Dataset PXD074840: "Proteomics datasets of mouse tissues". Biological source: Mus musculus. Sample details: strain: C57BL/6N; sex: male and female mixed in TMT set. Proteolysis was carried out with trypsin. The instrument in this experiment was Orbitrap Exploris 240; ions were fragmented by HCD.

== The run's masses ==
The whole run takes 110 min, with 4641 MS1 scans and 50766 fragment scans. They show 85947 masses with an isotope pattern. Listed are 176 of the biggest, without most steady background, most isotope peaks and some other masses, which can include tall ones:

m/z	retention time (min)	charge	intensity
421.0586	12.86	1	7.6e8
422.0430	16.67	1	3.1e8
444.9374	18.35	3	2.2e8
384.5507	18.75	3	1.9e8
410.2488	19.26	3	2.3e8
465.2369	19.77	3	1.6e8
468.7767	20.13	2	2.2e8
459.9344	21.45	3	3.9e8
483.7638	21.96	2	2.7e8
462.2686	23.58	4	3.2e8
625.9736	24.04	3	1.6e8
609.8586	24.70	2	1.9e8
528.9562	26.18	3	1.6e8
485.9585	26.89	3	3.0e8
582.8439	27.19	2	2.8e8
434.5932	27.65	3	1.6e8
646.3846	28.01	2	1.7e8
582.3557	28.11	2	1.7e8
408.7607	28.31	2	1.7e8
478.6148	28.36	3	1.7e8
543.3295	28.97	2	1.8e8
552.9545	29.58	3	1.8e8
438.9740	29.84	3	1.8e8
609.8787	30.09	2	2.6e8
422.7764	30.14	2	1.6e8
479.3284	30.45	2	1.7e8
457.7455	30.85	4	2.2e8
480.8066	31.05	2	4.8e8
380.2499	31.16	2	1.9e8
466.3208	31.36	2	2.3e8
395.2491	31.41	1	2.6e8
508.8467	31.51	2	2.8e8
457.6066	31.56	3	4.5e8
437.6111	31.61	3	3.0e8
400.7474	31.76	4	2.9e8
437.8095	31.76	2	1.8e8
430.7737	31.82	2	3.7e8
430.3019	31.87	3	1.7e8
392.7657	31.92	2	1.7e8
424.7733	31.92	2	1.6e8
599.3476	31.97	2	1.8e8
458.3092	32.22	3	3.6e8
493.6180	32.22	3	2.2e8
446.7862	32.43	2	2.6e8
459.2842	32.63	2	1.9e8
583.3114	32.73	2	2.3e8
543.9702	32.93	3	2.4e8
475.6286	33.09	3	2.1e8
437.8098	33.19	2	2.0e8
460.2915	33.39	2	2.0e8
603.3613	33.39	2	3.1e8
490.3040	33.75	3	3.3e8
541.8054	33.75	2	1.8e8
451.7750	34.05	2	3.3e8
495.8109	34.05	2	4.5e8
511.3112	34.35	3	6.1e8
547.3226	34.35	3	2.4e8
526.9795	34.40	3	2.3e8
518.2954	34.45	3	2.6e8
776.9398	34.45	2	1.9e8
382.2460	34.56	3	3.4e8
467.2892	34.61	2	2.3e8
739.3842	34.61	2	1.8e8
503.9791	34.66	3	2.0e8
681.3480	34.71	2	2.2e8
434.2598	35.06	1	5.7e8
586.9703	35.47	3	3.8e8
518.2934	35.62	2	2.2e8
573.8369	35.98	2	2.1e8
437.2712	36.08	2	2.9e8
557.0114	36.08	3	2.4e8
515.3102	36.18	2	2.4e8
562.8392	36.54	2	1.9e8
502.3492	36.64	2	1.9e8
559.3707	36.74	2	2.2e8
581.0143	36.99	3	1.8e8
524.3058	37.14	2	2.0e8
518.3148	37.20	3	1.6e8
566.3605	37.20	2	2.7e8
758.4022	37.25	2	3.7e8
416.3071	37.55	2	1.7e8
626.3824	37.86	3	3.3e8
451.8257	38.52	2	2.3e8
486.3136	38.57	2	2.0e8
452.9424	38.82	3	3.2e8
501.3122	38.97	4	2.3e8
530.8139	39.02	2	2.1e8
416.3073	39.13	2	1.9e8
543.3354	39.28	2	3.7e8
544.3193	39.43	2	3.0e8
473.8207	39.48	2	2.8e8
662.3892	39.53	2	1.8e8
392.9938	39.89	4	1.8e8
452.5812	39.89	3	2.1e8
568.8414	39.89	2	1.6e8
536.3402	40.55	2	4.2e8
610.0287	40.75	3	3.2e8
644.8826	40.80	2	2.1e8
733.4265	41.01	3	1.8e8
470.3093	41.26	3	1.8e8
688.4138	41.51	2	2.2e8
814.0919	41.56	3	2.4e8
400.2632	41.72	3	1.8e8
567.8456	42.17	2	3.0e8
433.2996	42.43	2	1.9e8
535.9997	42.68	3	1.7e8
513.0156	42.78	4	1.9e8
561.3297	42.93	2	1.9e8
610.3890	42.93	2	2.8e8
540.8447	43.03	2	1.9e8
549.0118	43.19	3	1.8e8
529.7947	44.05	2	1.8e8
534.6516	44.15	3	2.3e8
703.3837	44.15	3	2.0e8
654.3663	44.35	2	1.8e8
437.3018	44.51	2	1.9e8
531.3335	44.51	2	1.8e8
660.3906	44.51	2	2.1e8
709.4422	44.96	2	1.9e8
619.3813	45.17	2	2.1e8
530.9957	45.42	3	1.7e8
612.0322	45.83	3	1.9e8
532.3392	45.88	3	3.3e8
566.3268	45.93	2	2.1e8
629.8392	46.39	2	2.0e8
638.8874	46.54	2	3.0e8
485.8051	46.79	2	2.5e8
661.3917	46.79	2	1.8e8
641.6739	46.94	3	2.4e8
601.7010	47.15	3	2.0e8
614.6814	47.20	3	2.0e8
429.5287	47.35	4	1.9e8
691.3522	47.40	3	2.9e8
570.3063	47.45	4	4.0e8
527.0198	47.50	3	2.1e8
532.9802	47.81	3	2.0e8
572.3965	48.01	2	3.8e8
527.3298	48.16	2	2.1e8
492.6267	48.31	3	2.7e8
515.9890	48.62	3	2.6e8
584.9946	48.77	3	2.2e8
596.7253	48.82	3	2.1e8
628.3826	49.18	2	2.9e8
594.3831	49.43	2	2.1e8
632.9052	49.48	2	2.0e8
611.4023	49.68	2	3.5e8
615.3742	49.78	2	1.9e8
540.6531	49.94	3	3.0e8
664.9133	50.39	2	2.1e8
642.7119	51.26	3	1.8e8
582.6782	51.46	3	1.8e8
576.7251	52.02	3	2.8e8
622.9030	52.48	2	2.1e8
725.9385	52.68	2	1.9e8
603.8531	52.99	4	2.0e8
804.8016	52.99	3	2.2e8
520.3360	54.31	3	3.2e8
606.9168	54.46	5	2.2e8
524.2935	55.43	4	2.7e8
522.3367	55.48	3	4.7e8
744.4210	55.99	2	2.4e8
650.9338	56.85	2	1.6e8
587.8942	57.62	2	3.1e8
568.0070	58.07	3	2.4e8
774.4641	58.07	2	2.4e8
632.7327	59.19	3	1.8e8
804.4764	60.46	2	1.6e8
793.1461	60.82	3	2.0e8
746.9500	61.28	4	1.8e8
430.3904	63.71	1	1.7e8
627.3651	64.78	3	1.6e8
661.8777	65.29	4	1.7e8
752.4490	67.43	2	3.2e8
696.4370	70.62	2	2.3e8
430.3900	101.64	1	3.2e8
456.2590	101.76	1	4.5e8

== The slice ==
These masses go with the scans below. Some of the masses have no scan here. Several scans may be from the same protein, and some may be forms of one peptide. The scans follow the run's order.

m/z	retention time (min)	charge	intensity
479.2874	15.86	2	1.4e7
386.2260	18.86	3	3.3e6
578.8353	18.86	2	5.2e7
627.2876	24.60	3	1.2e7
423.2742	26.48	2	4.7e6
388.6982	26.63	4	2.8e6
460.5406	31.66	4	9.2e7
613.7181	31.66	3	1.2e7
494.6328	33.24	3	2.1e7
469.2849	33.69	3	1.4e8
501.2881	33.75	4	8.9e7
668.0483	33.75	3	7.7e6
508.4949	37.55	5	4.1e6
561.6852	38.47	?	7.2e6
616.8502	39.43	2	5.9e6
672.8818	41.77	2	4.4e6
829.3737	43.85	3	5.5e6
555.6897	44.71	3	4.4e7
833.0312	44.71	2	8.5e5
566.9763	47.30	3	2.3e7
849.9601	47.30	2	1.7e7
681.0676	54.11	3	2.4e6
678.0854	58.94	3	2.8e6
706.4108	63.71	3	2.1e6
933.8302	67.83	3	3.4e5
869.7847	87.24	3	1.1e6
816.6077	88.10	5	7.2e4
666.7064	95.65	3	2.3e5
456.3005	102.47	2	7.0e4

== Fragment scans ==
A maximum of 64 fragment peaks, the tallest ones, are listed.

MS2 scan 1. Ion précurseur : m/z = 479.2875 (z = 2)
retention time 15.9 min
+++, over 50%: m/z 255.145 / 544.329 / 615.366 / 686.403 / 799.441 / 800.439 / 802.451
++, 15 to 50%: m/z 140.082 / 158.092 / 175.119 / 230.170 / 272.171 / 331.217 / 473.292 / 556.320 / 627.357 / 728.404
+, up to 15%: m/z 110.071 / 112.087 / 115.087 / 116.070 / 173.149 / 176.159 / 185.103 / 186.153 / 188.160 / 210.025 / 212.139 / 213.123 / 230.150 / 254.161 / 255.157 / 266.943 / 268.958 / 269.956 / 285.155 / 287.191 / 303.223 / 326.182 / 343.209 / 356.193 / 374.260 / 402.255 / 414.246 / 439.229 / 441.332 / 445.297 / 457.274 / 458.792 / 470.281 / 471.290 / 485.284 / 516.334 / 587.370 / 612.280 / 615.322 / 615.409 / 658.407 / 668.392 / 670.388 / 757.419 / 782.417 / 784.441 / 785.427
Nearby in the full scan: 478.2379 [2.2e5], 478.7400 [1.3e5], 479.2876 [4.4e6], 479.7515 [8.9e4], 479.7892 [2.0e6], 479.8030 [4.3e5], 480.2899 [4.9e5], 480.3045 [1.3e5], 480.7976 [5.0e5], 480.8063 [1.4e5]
Peak annotations: 112.087 imm. R-NH3 | 158.092 y1-NH3 | 175.119 y1 | 230.170 intact tag | 254.161 y2-H2O | 255.145 y2-NH3 | 272.171 y2 | 285.155 int. AAAA | 303.223 a1 | 326.182 y3-NH3 | 331.217 b1 | 343.209 y3 | 374.260 a2 | 402.255 b2 | 414.246 y4 | 445.297 a3 | 470.281 precursor-H2O^2+ | 473.292 b3 | 485.284 y5 | 516.334 a4 | 544.329 b4 | 556.320 y6 | 587.370 a5 | 615.366 b5 | 627.357 y7 | 658.407 a6 | 668.392 b6-H2O | 686.403 b6
Rank 1: [TMT6plex]-TAAAAAPR
Match confidence: very strong

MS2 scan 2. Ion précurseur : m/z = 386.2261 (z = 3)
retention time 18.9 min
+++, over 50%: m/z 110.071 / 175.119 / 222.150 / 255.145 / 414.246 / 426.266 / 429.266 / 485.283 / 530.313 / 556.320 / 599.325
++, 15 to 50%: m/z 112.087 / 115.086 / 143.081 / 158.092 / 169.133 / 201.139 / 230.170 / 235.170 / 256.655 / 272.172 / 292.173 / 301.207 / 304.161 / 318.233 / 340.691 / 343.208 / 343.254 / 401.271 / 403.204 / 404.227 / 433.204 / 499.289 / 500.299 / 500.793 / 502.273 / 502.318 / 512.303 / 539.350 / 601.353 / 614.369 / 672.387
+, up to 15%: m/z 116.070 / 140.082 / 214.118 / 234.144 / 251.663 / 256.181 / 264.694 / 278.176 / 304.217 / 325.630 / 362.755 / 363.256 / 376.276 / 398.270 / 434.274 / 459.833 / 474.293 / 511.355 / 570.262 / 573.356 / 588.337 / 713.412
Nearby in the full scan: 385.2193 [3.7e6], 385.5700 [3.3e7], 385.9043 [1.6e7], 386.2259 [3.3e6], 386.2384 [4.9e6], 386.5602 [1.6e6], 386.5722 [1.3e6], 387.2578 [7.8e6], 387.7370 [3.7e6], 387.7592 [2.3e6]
Compared with scan 1, this peptide measures about 199.10 Da heavier. Recurring here: scan 1's y1, y2, y3, y4, y5 and y6. Shifted by that mass: that scan's b1 to 530.313 (b3 here), b2 to 601.353 (b4 here), b3 to 672.387 (b5 here).
Peak annotations: 112.087 imm. R-NH3 | 115.086 int. AA-CO | 143.081 int. AA | 158.092 y1-NH3 | 175.119 y1 | 214.118 int. AAA | 230.170 intact tag | 255.145 y2-NH3 | 272.172 y2 | 301.207 b1 | 343.208 y3 | 401.271 a2 | 414.246 y4 | 429.266 b2 | 485.283 y5 | 502.318 a3 | 512.303 b3-H2O | 530.313 b3 | 556.320 y6 | 573.356 a4 | 601.353 b4 | 672.387 b5
Rank 1: [TMT6plex]-AQTAAAAAPR
Match confidence: very strong

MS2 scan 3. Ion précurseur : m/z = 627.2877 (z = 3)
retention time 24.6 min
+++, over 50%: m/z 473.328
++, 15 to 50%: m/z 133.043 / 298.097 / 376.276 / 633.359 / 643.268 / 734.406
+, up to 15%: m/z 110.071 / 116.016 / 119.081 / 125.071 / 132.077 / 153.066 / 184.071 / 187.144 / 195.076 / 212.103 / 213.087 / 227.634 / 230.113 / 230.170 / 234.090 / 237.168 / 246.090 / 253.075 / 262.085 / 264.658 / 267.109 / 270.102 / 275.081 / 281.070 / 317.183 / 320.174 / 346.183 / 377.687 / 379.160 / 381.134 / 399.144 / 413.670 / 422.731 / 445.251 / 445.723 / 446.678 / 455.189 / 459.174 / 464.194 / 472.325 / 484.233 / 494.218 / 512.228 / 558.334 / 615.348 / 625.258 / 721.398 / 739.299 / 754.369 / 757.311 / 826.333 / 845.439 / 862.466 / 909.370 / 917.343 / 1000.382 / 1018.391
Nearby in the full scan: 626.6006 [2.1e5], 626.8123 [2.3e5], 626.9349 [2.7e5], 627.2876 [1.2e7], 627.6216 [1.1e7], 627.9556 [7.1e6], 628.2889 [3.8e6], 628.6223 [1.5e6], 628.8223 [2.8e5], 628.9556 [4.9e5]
Peak annotations: 110.071 imm. H | 133.043 a1 | 212.103 int. TQ-H2O | 230.113 int. TQ | 230.170 intact tag | 234.090 int. C[Carbamidomethyl]T-CO | 237.168 y2^2+ | 246.090 int. MN | 262.085 int. C[Carbamidomethyl]T | 270.102 a2 | 275.081 int. NC[Carbamidomethyl] | 298.097 b2 | 317.183 y3^2+ | 376.276 y1 | 379.160 b6^2+ | 381.134 b3-H2O | 399.144 b3 | 422.731 y5-H2O^2+ | 459.174 b7^2+ | 473.328 y2 | 484.233 a4 | 494.218 b4-H2O | 512.228 b4 | 615.348 y3-H2O | 625.258 b5-H2O | 633.359 y3 | 643.268 b5 | 734.406 y4 | 739.299 b6-H2O | 757.311 b6 | 845.439 y5-NH3 | 862.466 y5 | 917.343 b7 | 1000.382 b8-H2O | 1018.391 b8
Rank 1: C[Carbamidomethyl]HTIMNC[Carbamidomethyl]TQTC[Carbamidomethyl]PK[TMT6plex]
Match confidence: very strong

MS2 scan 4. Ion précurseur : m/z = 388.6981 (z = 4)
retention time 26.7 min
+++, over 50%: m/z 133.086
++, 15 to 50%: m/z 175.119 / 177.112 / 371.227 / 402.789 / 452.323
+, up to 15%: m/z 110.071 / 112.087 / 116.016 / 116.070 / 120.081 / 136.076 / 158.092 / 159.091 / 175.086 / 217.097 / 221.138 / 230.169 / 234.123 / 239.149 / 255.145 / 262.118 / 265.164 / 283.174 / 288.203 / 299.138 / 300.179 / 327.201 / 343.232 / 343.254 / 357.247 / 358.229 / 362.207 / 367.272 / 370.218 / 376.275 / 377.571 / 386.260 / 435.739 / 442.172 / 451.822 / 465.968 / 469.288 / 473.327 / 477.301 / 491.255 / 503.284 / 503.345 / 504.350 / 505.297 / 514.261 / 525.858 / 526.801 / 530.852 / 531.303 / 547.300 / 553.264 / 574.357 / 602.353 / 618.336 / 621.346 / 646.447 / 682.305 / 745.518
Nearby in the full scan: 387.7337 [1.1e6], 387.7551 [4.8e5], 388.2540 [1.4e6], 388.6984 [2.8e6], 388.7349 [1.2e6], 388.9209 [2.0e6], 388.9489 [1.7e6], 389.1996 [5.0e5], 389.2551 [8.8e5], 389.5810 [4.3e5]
Peak annotations: 110.071 imm. H | 112.087 imm. R-NH3 | 136.076 imm. Y | 158.092 y1-NH3 | 175.119 y1 | 230.169 intact tag | 362.207 a1 | 370.218 y6^2+ | 435.739 y7^2+ | 491.255 y8-H2O^2+ | 553.264 b2 | 682.305 b3
Rank 1: [TMT6plex]-C[Carbamidomethyl]YEMASHLRR
Match confidence: strong

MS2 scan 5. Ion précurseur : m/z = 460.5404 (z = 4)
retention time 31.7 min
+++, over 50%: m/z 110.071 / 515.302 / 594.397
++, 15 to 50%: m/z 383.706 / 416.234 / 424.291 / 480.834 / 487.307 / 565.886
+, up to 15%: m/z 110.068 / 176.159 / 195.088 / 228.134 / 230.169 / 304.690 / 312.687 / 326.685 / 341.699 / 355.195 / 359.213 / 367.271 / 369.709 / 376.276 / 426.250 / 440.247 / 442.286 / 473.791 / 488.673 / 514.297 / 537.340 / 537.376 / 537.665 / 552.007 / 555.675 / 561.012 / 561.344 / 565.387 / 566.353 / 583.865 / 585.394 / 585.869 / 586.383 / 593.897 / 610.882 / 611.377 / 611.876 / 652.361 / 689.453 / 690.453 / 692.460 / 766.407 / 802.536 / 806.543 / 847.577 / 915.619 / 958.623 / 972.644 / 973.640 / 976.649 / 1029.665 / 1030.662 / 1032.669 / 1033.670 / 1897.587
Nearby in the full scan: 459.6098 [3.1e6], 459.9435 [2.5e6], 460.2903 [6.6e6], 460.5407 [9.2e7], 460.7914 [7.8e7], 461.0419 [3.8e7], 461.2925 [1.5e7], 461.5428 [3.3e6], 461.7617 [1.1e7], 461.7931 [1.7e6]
Peak annotations: 110.071 imm. H | 195.088 int. HG | 228.134 int. IN | 230.169 intact tag | 326.685 b4^2+ | 355.195 b5^2+ | 359.213 b1 | 367.271 y2^2+ | 376.276 y1 | 383.706 b6^2+ | 416.234 b2 | 424.291 y3^2+ | 440.247 b7^2+ | 442.286 y8^3+ | 480.834 y4^2+ | 487.307 a3 | 515.302 b3 | 537.376 y5^2+ | 565.886 y6^2+ | 585.394 int. INK[TMT6plex] | 594.397 y7^2+ | 652.361 b4 | 766.407 b6 | 847.577 y3
Rank 1: [TMT6plex]-EGVHGGLINK[TMT6plex]K[TMT6plex]
Match confidence: very strong

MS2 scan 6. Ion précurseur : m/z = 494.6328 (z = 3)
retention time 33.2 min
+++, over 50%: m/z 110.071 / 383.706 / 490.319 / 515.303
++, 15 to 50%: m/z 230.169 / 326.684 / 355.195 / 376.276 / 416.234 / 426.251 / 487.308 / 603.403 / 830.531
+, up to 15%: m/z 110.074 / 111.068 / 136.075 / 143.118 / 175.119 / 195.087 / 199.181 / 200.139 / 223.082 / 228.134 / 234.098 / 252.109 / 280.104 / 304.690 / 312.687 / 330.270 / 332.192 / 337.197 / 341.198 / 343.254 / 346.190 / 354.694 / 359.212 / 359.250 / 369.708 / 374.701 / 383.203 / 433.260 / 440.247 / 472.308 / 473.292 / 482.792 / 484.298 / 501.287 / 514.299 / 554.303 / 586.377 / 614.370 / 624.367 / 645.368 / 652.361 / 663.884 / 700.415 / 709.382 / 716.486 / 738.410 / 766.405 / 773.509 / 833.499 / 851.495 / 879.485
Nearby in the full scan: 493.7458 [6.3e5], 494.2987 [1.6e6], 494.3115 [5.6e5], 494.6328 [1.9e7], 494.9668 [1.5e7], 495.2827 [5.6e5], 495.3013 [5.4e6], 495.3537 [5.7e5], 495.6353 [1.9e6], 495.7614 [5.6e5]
Compared with scan 5, the neutral mass is about 357.26 Da lighter. The peaks in common include that scan's b3, b4, b4^2+, b5^2+, b6, b6^2+, b7^2+ and y1. Shifted by that mass: scan 5's y3 to 490.319 (y2 here).
Peak annotations: 110.071 imm. H | 195.087 int. HG | 200.139 int. IN-CO | 228.134 int. IN | 230.169 intact tag | 252.109 int. HGG | 326.684 b4^2+ | 346.190 b5-H2O^2+ | 355.195 b5^2+ | 359.212 b1 | 359.250 y1-NH3 | 374.701 b6-H2O^2+ | 376.276 y1 | 383.706 b6^2+ | 416.234 b2 | 440.247 b7^2+ | 472.308 y2-H2O | 473.292 y2-NH3 | 484.298 y7^2+ | 487.308 a3 | 490.319 y2 | 515.303 b3 | 586.377 y3-NH3 | 603.403 y3 | 624.367 a4 | 652.361 b4 | 709.382 b5 | 716.486 y4 | 738.410 a6 | 766.405 b6 | 773.509 y5 | 830.531 y6 | 851.495 a7 | 879.485 b7
Rank 1: [TMT6plex]-EGVHGGLINK[TMT6plex]
Match confidence: very strong

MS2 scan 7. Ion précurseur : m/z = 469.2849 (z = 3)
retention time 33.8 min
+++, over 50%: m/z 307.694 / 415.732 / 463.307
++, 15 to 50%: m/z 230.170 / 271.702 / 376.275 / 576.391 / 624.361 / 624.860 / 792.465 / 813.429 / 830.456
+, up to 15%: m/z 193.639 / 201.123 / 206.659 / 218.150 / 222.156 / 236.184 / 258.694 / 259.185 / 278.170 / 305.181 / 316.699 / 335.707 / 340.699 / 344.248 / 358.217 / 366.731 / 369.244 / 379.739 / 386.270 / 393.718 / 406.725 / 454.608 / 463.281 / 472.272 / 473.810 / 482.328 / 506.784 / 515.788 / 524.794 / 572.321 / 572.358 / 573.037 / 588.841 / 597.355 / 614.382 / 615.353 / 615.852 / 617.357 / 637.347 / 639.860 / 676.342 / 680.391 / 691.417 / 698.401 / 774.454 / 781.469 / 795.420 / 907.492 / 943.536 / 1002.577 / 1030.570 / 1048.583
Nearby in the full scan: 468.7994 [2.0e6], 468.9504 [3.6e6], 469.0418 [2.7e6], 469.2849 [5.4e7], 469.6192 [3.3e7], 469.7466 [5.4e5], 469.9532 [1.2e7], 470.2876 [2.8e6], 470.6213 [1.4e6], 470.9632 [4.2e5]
Peak annotations: 193.639 b1^2+ | 201.123 int. LS | 230.170 intact tag | 307.694 b3^2+ | 358.217 b4^2+ | 376.275 y1 | 386.270 b1 | 406.725 b5-H2O^2+ | 415.732 b5^2+ | 463.281 precursor-H2O^3+ | 463.307 y2 | 472.272 b6^2+ | 482.328 b2-NH3 | 506.784 b7-H2O^2+ | 515.788 b7^2+ | 576.391 y3 | 597.355 b3-NH3 | 614.382 b3 | 691.417 y4 | 698.401 b4-NH3 | 774.454 y5-H2O | 792.465 y5 | 813.429 b5-NH3 | 830.456 b5 | 907.492 y6 | 943.536 b6 | 1002.577 a7 | 1030.570 b7
Rank 1: [TMT6plex]-RIDTDLSK[TMT6plex]
Match confidence: very strong

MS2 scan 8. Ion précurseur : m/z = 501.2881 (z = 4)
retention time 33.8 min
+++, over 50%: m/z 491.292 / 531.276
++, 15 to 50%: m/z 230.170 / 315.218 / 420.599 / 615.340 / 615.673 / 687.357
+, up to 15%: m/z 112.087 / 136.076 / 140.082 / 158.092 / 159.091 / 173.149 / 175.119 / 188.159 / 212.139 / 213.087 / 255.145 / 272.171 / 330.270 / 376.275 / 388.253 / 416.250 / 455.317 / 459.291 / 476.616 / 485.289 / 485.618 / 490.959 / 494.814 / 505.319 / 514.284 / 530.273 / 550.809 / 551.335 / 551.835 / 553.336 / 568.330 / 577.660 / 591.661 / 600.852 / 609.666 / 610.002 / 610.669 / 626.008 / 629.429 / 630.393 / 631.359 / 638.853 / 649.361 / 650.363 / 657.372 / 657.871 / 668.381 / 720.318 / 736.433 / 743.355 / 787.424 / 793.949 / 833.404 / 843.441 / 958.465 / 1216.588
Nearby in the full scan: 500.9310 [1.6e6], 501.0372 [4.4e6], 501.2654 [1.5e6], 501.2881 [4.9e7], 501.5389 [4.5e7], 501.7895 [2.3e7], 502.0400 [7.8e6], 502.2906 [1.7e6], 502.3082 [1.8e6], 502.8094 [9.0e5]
Peak annotations: 112.087 imm. R-NH3 | 158.092 y1-NH3 | 159.091 imm. W | 175.119 y1 | 213.087 int. DP | 230.170 intact tag | 255.145 y2-NH3 | 272.171 y2 | 315.218 y3^2+ | 388.253 a1 | 416.250 b1 | 420.599 y7^3+ | 455.317 int. K[TMT6plex]P | 491.292 y9^3+ | 531.276 b2 | 550.809 b5^2+ | 577.660 b9^3+ | 629.429 y3 | 630.393 y7^2+ | 631.359 int. DK[TMT6plex]TG | 687.357 b8^2+ | 736.433 y9^2+ | 743.355 b4 | 793.949 y10^2+ | 843.441 int. PDK[TMT6plex]TGD
Rank 1: [TMT6plex]-WDPDK[TMT6plex]TGDK[TMT6plex]PR
Match confidence: very strong

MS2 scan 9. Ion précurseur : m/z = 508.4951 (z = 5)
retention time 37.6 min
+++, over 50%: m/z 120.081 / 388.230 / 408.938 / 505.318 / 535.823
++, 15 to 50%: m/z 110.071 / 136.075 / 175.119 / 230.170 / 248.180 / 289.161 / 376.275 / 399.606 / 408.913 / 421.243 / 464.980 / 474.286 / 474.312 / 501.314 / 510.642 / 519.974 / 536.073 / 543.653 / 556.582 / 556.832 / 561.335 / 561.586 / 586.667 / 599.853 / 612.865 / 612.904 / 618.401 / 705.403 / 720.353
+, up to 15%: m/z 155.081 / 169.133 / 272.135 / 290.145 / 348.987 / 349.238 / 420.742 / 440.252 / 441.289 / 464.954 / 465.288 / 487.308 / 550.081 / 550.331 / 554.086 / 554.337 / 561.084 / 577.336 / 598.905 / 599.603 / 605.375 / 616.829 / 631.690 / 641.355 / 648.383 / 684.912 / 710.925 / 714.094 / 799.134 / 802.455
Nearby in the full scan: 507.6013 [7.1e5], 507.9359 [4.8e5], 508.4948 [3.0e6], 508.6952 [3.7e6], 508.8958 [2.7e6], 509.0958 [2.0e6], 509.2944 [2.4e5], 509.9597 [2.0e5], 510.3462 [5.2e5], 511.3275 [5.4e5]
Peak annotations: 110.071 imm. H | 136.075 imm. Y | 230.170 intact tag | 376.275 y1 | 408.913 b6^3+ | 474.286 b8^3+ | 487.308 y2-H2O | 505.318 y2 | 519.974 b9^3+ | 543.653 b10^3+ | 586.667 b11^3+ | 612.865 b6^2+ | 618.401 y3 | 710.925 b8^2+
Rank 1: [TMT6plex]-VLQC[Carbamidomethyl]HK[TMT6plex]PVHAEYLEK[TMT6plex]
Match confidence: very strong

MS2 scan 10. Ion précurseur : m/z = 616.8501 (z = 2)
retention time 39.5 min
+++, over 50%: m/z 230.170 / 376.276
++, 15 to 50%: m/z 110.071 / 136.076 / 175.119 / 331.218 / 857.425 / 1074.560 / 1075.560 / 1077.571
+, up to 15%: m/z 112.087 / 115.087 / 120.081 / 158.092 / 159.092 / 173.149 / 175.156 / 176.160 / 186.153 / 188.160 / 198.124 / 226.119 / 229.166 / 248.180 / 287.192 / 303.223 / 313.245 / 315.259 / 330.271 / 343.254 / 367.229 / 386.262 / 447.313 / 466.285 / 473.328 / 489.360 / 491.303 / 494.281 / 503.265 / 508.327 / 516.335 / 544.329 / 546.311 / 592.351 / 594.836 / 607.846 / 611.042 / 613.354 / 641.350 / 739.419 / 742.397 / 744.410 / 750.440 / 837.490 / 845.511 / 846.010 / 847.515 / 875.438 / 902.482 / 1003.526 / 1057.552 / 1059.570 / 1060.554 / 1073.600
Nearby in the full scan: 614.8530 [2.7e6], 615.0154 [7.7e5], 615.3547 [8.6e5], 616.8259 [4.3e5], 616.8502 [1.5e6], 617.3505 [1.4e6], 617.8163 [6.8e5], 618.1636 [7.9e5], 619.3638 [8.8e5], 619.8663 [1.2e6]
Peak annotations: -
Rank 1: unknown

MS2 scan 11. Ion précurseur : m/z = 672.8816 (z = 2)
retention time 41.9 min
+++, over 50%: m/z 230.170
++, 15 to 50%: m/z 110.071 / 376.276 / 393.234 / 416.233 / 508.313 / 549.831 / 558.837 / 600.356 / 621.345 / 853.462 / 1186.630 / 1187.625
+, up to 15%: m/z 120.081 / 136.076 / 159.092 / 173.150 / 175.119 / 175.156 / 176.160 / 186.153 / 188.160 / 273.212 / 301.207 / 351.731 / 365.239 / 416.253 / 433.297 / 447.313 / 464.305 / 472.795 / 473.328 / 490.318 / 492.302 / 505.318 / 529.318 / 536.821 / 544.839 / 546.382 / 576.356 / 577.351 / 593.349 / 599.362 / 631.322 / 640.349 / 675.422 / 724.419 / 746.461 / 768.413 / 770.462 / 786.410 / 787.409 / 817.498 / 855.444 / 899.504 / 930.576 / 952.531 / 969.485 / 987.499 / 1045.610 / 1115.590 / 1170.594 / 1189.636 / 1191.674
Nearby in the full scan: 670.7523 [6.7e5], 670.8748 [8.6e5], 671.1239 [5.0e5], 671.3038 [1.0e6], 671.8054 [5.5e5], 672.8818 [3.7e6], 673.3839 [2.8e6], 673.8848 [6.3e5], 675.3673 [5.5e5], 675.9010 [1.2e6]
Peak annotations: 120.081 imm. F | 136.076 imm. Y | 230.170 intact tag | 365.239 a1 | 376.276 y1 | 393.234 b1 | 464.305 a2 | 490.318 y2 | 492.302 b2 | 577.351 y3 | 593.349 a3 | 621.345 b3 | 724.419 y4 | 768.413 b4 | 853.462 y5 | 855.444 b5 | 952.531 y6 | 969.485 b6
Rank 1: [TMT6plex]-YVEFSNK[TMT6plex]
Match confidence: very strong

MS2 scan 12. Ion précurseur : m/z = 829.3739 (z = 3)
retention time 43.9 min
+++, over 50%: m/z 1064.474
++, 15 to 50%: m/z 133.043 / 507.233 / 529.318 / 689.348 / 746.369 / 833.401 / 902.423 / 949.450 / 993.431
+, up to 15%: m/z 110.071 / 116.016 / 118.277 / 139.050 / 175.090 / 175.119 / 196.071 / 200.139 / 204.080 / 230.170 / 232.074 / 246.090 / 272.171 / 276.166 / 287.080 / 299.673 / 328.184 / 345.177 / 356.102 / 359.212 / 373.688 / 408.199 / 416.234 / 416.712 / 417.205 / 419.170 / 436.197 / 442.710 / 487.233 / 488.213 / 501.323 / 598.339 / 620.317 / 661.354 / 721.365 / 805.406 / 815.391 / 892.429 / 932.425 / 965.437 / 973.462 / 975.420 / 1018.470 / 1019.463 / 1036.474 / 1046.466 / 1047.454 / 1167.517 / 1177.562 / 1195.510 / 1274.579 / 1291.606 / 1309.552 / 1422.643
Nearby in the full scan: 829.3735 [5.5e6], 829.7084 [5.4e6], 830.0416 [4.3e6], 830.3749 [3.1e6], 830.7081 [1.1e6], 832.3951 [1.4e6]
Peak annotations: 133.043 imm. C(cam) | 175.119 y1 | 204.080 int. C[Carbamidomethyl]A-CO | 230.170 intact tag | 232.074 int. C[Carbamidomethyl]A | 246.090 int. MN | 276.166 y2 | 359.212 b1 | 416.234 b2 | 419.170 y3-NH3 | 436.197 y3 | 501.323 a3 | 507.233 y4 | 529.318 b3 | 620.317 y5 | 661.354 a4 | 689.348 b4 | 721.365 y6 | 746.369 b5 | 805.406 a6 | 815.391 b6-H2O | 833.401 b6 | 892.429 y8 | 932.425 y9-NH3 | 949.450 y9 | 965.437 a7 | 975.420 b7-H2O | 993.431 b7 | 1036.474 a8 | 1046.466 b8-H2O | 1047.454 y10-NH3 | 1064.474 b8 | 1167.517 a9 | 1177.562 y11 | 1195.510 b9 | 1274.579 y12-NH3 | 1291.606 y12 | 1309.552 b10 | 1422.643 b11
Rank 1: [TMT6plex]-EGIC[Carbamidomethyl]GSC[Carbamidomethyl]AMNIN[Deamidated]GGNTLAC[Carbamidomethyl]TR
Match confidence: very strong

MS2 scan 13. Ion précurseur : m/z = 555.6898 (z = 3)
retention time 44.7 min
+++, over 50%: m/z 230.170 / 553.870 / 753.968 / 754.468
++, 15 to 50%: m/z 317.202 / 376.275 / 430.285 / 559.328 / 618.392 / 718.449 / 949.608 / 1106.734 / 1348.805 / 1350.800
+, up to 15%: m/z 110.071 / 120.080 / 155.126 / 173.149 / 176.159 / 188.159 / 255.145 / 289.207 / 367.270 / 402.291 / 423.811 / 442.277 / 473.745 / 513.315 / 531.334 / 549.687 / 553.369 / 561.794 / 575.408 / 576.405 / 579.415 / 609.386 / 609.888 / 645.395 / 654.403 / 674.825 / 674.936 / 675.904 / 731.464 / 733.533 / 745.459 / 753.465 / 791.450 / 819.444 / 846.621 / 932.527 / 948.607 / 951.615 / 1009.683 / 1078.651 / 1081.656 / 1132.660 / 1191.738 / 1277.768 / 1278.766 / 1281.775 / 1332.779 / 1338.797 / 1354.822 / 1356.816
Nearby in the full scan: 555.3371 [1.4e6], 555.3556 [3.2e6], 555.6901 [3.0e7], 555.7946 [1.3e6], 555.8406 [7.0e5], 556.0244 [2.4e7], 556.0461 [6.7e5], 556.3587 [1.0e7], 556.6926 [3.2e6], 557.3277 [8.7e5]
Peak annotations: 230.170 intact tag | 289.207 a1 | 317.202 b1 | 367.270 y2^2+ | 376.275 y1 | 402.291 a2 | 423.811 y3^2+ | 430.285 b2 | 531.334 a3 | 549.687 precursor-H2O^3+ | 553.870 y5^2+ | 559.328 b3 | 609.386 y6-H2O^2+ | 609.888 y6-H2O^2+ isotope | 618.392 y6^2+ | 645.395 b7^2+ | 674.936 y7^2+ | 731.464 int. PYLK[TMT6plex] | 733.533 y2 | 791.450 a5 | 819.444 b5 | 846.621 y3 | 932.527 b6 | 1009.683 y4 | 1106.734 y5
Rank 1: [TMT6plex]-SIEPYLK[TMT6plex]K[TMT6plex]
Match confidence: very strong

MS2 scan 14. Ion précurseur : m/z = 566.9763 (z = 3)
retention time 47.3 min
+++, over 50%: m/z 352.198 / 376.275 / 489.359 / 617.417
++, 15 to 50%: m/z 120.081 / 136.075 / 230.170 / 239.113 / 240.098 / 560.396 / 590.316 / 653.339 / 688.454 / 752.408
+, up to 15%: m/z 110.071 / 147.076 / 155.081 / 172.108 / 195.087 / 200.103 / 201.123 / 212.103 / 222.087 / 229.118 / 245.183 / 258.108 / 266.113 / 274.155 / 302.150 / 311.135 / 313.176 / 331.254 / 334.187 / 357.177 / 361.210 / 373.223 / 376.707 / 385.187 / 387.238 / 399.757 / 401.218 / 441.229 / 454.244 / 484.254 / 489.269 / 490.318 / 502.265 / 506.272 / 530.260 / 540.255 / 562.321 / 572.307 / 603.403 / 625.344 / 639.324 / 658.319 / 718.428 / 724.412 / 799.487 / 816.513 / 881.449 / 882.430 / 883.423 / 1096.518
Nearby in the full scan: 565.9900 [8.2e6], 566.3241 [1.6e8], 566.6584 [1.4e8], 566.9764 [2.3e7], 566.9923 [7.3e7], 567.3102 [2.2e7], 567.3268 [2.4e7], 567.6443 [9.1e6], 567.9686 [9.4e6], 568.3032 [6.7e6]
Peak annotations: 136.075 imm. Y | 230.170 intact tag | 361.210 b1 | 376.275 y1 | 489.269 b2 | 490.318 y2 | 562.321 a3 | 572.307 b3-H2O | 590.316 b3 | 603.403 y3 | 718.428 y4 | 799.487 y5-H2O | 882.430 b5 | 1096.518 b7
Rank 1: [TMT6plex]-MQTYEVDLNK[TMT6plex]
Match confidence: very strong

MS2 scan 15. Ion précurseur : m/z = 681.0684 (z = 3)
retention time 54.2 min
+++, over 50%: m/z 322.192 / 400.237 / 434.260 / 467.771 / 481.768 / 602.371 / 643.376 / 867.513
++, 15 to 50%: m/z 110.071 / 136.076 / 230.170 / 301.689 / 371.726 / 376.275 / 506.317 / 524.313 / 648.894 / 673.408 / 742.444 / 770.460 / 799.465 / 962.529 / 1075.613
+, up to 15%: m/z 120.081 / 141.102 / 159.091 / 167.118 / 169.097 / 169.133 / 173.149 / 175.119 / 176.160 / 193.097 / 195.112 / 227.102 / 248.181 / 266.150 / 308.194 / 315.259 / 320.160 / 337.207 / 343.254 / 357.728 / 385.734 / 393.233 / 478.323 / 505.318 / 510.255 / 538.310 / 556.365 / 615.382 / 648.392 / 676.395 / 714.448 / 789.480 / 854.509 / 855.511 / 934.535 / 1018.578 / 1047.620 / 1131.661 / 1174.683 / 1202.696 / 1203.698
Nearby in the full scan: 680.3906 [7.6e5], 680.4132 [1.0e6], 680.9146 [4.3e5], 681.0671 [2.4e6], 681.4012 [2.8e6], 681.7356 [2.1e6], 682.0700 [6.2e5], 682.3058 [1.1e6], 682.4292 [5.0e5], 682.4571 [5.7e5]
Peak annotations: 110.071 imm. H | 136.076 imm. Y | 141.102 int. PA-CO | 167.118 int. PP-CO | 169.097 int. PA | 195.112 int. PP | 227.102 int. PE | 230.170 intact tag | 266.150 int. PPA | 301.689 y3^2+ | 320.160 int. VGY | 322.192 b3^2+ | 337.207 y4^2+ | 371.726 b4^2+ | 376.275 y1 | 385.734 y5^2+ | 393.233 b1 | 400.237 b5^2+ | 434.260 y6^2+ | 478.323 a2 | 481.768 b6^2+ | 505.318 y2 | 506.317 b2 | 538.310 b7^2+ | 602.371 y3 | 615.382 a3 | 643.376 b3 | 673.408 y4 | 714.448 a4 | 742.444 b4 | 770.460 y5 | 799.465 b5 | 867.513 y6 | 934.535 a6 | 962.529 b6 | 1047.620 a7 | 1075.613 b7 | 1174.683 b8
Rank 1: [TMT6plex]-YLHVGYIVPPAPEK[TMT6plex]
Match confidence: very strong

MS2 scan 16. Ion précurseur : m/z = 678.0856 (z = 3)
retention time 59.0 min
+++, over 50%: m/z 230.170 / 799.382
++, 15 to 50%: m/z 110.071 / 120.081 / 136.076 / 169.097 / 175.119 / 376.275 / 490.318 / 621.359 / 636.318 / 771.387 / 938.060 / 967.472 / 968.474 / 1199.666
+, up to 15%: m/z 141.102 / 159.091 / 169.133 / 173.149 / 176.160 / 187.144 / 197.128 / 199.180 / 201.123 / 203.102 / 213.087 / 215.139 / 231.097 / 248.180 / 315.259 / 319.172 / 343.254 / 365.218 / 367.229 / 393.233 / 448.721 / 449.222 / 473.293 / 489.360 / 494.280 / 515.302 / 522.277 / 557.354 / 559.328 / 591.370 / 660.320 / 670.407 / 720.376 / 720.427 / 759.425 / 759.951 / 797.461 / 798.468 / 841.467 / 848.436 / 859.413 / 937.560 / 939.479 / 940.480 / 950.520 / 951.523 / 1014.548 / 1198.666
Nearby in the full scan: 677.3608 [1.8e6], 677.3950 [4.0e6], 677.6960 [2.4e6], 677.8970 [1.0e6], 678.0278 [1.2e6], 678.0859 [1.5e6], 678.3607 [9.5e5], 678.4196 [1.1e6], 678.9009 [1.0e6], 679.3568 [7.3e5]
Peak annotations: 159.091 imm. W | 230.170 intact tag | 376.275 y1 | 660.320 b3 | 859.413 b5
Rank 1: [TMT6plex]-WEDAQITLLK[TMT6plex]K[TMT6plex]
Match confidence: strong
Further peaks fit a co-eluting peptide: [TMT6plex]-YEGGYPALTEVMNK[TMT6plex] (3+, m/z 677.36): 490.318 y2 | 522.277 b2 | 621.359 y3 | 636.318 b4 | 720.427 y4 | 799.382 b5 | 950.520 y6 | 967.472 b7

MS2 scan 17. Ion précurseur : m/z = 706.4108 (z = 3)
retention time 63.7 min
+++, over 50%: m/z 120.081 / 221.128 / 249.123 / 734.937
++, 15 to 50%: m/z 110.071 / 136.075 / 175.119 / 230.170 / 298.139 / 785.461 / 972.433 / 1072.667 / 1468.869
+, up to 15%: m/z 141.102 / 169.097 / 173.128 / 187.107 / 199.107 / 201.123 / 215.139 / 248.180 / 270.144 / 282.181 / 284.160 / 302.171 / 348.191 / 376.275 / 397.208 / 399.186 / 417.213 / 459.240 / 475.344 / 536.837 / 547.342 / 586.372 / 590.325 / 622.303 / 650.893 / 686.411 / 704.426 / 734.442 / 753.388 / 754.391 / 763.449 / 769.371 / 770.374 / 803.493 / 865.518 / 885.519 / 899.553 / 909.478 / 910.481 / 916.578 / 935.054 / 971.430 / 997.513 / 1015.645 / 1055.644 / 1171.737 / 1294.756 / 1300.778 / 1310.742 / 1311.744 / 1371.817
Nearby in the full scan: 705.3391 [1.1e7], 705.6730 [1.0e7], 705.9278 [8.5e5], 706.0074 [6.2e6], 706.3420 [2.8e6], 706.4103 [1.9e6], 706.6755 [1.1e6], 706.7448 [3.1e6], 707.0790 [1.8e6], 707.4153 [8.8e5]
Peak annotations: 120.081 imm. F | 141.102 int. PA-CO | 169.097 int. PA | 173.128 int. SI-CO | 175.119 y1 | 187.107 int. VS | 199.107 int. TP | 201.123 int. SI | 215.139 int. IT | 221.128 a2 | 230.170 intact tag | 249.123 b2 | 270.144 int. TPA | 284.160 int. SIT-H2O | 298.139 int. PAE | 302.171 int. SIT | 348.191 b3 | 397.208 int. PAEV | 399.186 int. TPAE | 417.213 b4-H2O | 536.837 y8^2+ | 586.372 y9^2+ | 650.893 y10^2+ | 686.411 y11^2+ | 704.426 y4 | 734.937 y12^2+ | 785.461 y13^2+ | 803.493 y5 | 885.519 y15^2+ | 899.553 y6-NH3 | 916.578 y6 | 935.054 y16^2+ | 1015.645 y7 | 1055.644 y8-NH3 | 1072.667 y8 | 1171.737 y9 | 1300.778 y10 | 1371.817 y11 | 1468.869 y12
Rank 1: TFVSITPAEVGVLVGK[TMT6plex]DR
Match confidence: very strong

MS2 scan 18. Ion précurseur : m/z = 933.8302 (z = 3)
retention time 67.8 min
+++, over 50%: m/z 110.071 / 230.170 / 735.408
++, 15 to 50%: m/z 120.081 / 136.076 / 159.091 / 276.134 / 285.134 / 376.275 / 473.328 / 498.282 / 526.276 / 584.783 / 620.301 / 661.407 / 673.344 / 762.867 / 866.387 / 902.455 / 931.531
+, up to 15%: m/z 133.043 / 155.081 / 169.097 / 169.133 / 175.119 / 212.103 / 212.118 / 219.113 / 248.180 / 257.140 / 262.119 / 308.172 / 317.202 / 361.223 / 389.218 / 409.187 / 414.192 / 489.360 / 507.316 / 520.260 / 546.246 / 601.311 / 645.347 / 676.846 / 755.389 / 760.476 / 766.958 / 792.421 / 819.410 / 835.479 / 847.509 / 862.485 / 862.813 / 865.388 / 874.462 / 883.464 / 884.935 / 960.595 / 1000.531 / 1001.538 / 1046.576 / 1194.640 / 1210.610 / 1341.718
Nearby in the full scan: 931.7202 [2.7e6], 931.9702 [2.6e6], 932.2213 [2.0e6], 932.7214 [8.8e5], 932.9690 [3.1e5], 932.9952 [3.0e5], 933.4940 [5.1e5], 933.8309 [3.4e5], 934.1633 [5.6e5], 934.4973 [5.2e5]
Peak annotations: 110.071 imm. H | 120.081 imm. F | 155.081 int. PG | 212.103 int. NP | 230.170 intact tag | 257.140 int. FH-CO | 285.134 int. FH | 376.275 y1 | 473.328 y2 | 507.316 y8-H2O^2+ | 520.260 b8^2+ | 584.783 b9^2+ | 601.311 b4 | 620.301 b10^2+ | 661.407 y4 | 676.846 b11^2+ | 755.389 b6 | 760.476 y5 | 762.867 b13^2+ | 819.410 b14^2+ | 847.509 y6 | 874.462 a7 | 884.935 b15^2+ | 902.455 b7 | 960.595 y7
Rank 1: [TMT6plex]-EGANPGFHEAIGDIMALSVSTPK[TMT6plex]
Match confidence: very strong

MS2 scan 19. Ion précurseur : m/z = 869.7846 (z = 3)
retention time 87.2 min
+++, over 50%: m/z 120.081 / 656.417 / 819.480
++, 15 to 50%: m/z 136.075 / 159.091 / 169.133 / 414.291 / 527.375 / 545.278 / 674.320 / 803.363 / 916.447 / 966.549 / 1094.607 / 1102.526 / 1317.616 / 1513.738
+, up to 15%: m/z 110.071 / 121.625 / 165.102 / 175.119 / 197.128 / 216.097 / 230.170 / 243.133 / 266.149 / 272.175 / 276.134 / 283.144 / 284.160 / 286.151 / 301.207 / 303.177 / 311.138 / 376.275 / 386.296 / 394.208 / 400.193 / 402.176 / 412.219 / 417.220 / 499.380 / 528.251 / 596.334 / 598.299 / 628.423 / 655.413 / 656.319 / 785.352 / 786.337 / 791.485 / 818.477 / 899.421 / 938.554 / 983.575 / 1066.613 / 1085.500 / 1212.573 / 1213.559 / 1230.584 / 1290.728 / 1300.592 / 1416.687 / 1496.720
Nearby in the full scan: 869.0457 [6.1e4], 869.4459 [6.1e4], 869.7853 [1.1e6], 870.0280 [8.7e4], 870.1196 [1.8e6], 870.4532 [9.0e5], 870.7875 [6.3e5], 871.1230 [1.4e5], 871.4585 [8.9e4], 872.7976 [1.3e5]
Peak annotations: 120.081 imm. F | 136.075 imm. Y | 159.091 imm. W | 169.133 int. PV-CO | 175.119 y1 | 197.128 int. PV | 216.097 int. SQ | 230.170 intact tag | 243.133 int. LE | 266.149 int. PVS-H2O | 276.134 int. FQ | 283.144 int. YF-CO | 284.160 int. PVS | 286.151 y2-NH3 | 301.207 b1 | 303.177 y2 | 311.138 int. YF | 386.296 a2 | 400.193 y3-NH3 | 402.176 int. SQW | 412.219 int. QPVS | 414.291 b2 | 417.220 y3 | 499.380 a3 | 527.375 b3 | 528.251 y4-NH3 | 545.278 y4 | 598.299 int. PVSQW | 628.423 a4 | 656.417 b4 | 674.320 y5 | 785.352 y6-H2O | 786.337 y6-NH3 | 791.485 a5 | 803.363 y6 | 819.480 b5 | 899.421 y7-NH3 | 916.447 y7 | 938.554 a6 | 966.549 b6 | 1066.613 a7 | 1085.500 y8-NH3 | 1094.607 b7 | 1102.526 y8 | 1212.573 y9-H2O | 1213.559 y9-NH3 | 1230.584 y9 | 1290.728 b9 | 1300.592 y10-NH3 | 1317.616 y10 | 1416.687 y11 | 1496.720 y12-NH3 | 1513.738 y12
Rank 1: [TMT6plex]-ALLEYFQPVSQWLEEQNQR
Match confidence: very strong

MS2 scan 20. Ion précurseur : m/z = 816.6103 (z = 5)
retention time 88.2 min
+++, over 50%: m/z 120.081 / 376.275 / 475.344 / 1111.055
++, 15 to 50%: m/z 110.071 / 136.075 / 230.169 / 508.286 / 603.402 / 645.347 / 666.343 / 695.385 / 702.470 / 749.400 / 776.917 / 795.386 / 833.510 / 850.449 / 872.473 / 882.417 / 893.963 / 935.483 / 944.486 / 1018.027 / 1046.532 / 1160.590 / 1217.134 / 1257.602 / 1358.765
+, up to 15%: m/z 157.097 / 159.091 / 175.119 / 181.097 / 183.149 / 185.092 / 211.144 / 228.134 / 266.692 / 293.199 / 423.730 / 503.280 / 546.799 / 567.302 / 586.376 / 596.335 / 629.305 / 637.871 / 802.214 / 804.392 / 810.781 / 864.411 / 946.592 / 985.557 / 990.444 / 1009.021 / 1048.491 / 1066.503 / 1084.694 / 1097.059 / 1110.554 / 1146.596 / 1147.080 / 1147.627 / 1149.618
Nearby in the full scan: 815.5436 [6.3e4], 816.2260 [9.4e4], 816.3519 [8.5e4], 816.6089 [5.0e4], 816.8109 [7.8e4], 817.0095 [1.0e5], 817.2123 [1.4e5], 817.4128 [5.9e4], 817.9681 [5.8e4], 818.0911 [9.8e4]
Peak annotations: 110.071 imm. H | 120.081 imm. F | 136.075 imm. Y | 159.091 imm. W | 175.119 y1 | 230.169 intact tag | 503.280 b2 | 508.286 y4 | 645.347 y5 | 666.343 b3 | 795.386 b4 | 864.411 b5-H2O | 872.473 y7 | 882.417 b5 | 985.557 y8 | 1048.491 b7-H2O | 1066.503 b7 | 1358.765 y11
Rank 1: [TMT6plex]-SWYESPSFEESLEHIYHQLEPLYLNLHAYVR
Match confidence: strong
Further peaks fit a co-eluting peptide: [TMT6plex]-TTEQDLK[TMT6plex]DYFSTFGEVLMVQVK[TMT6plex] (4+, m/z 817.20): 376.275 y1 | 475.344 y2 | 603.402 y3 | 702.470 y4 | 804.392 b5 | 833.510 y5 | 946.592 y6

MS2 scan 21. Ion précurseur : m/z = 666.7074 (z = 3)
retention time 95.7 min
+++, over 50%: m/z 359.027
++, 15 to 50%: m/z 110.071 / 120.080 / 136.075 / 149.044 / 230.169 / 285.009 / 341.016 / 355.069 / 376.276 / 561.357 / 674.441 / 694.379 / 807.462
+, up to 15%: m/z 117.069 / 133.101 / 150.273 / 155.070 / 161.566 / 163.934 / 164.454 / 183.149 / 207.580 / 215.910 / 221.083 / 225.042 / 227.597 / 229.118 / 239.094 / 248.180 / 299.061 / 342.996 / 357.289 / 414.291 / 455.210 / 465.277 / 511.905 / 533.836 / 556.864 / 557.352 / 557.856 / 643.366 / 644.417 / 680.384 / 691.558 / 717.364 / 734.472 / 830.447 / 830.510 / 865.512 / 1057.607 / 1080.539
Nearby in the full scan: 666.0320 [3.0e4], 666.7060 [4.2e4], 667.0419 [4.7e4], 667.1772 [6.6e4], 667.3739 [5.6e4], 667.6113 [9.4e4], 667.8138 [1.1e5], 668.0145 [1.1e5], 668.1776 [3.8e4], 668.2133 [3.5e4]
Peak annotations: 120.080 imm. F | 136.075 imm. Y | 230.169 intact tag | 414.291 b2 | 561.357 b3 | 674.441 b4 | 717.364 y5 | 830.447 y6 | 1080.539 y8
Rank 1: [TMT6plex]-IAFIPFSYLIDQWR
Match confidence: strong

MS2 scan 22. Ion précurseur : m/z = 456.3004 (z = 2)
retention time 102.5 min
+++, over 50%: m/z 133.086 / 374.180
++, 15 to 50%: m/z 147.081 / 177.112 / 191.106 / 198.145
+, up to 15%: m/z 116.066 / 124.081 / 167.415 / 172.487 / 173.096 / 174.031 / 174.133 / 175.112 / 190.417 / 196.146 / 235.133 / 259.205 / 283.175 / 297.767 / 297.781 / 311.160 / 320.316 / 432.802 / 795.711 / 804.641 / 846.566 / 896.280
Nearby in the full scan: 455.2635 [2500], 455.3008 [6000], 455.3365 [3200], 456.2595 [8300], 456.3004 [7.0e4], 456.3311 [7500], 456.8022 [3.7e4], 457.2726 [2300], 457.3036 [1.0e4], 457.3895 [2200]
Peak annotations: -
Rank 1: unassigned

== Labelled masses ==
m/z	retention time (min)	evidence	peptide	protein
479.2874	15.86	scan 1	[TMT6plex]-TAAAAAPR	Sdhb
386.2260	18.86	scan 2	[TMT6plex]-AQTAAAAAPR	Sdhb
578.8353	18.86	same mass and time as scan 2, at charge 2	[TMT6plex]-AQTAAAAAPR	Sdhb
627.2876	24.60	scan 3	C[Carbamidomethyl]HTIMNC[Carbamidomethyl]TQTC[Carbamidomethyl]PK[TMT6plex]	Sdhb
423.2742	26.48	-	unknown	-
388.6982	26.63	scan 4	[TMT6plex]-C[Carbamidomethyl]YEMASHLRR	Pfn1
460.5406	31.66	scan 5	[TMT6plex]-EGVHGGLINK[TMT6plex]K[TMT6plex]	Pfn1
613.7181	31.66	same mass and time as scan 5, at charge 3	[TMT6plex]-EGVHGGLINK[TMT6plex]K[TMT6plex]	Pfn1
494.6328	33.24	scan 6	[TMT6plex]-EGVHGGLINK[TMT6plex]	Pfn1
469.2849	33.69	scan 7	[TMT6plex]-RIDTDLSK[TMT6plex]	Sdhb
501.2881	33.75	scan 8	[TMT6plex]-WDPDK[TMT6plex]TGDK[TMT6plex]PR	Sdhb
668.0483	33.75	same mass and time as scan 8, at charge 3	[TMT6plex]-WDPDK[TMT6plex]TGDK[TMT6plex]PR	Sdhb
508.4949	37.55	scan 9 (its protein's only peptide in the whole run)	[TMT6plex]-VLQC[Carbamidomethyl]HK[TMT6plex]PVHAEYLEK[TMT6plex]	Nudt4 (or a close relative) (rests on one peptide)
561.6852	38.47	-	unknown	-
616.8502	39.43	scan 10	unknown	-
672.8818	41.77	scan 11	[TMT6plex]-YVEFSNK[TMT6plex]	Ace
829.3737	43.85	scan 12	[TMT6plex]-EGIC[Carbamidomethyl]GSC[Carbamidomethyl]AMNIN[Deamidated]GGNTLAC[Carbamidomethyl]TR	Sdhb
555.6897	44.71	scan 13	[TMT6plex]-SIEPYLK[TMT6plex]K[TMT6plex]	Sdhb
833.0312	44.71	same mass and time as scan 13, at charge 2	[TMT6plex]-SIEPYLK[TMT6plex]K[TMT6plex]	Sdhb
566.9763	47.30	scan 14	[TMT6plex]-MQTYEVDLNK[TMT6plex]	Sdhb
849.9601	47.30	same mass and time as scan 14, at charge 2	[TMT6plex]-MQTYEVDLNK[TMT6plex]	Sdhb
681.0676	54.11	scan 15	[TMT6plex]-YLHVGYIVPPAPEK[TMT6plex]	Snx2
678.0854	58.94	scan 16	[TMT6plex]-WEDAQITLLK[TMT6plex]K[TMT6plex]	Snx2
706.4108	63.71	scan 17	TFVSITPAEVGVLVGK[TMT6plex]DR	Pfn1
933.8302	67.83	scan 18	[TMT6plex]-EGANPGFHEAIGDIMALSVSTPK[TMT6plex]	Ace
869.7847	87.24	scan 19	[TMT6plex]-ALLEYFQPVSQWLEEQNQR	Ace
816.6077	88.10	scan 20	[TMT6plex]-SWYESPSFEESLEHIYHQLEPLYLNLHAYVR	Ace
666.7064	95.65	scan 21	[TMT6plex]-IAFIPFSYLIDQWR	Ace
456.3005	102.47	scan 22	unknown	-

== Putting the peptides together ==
- Scans 1, 2, 3, 7, 8, 12, 13 and 14: 8 peptides of Succinate dehydrogenase [ubiquinone] iron-sulfur subunit, mitochondrial (Sdhb, Q9CQA3). These scans cover residues 31-40, 49-69, 97-125, 154-161 and 245-257 of its 282 residues.
- Scans 4, 5, 6 and 17: 4 peptides of Profilin-1 (Pfn1, P62962). These scans cover residues 39-56 and 117-137 of its 140 residues.
- Scans 11, 18, 19, 20 and 21: 5 peptides of Angiotensin-converting enzyme (Ace, P09470). These scans cover residues 234-264, 603-621, 810-816, 1013-1035 and 1065-1078 of its 1312 residues.
- Scans 15 and 16: 2 peptides of Sorting nexin-2 (Snx2, Q9CWK8). These scans cover residues 198-211 and 417-427 of its 519 residues.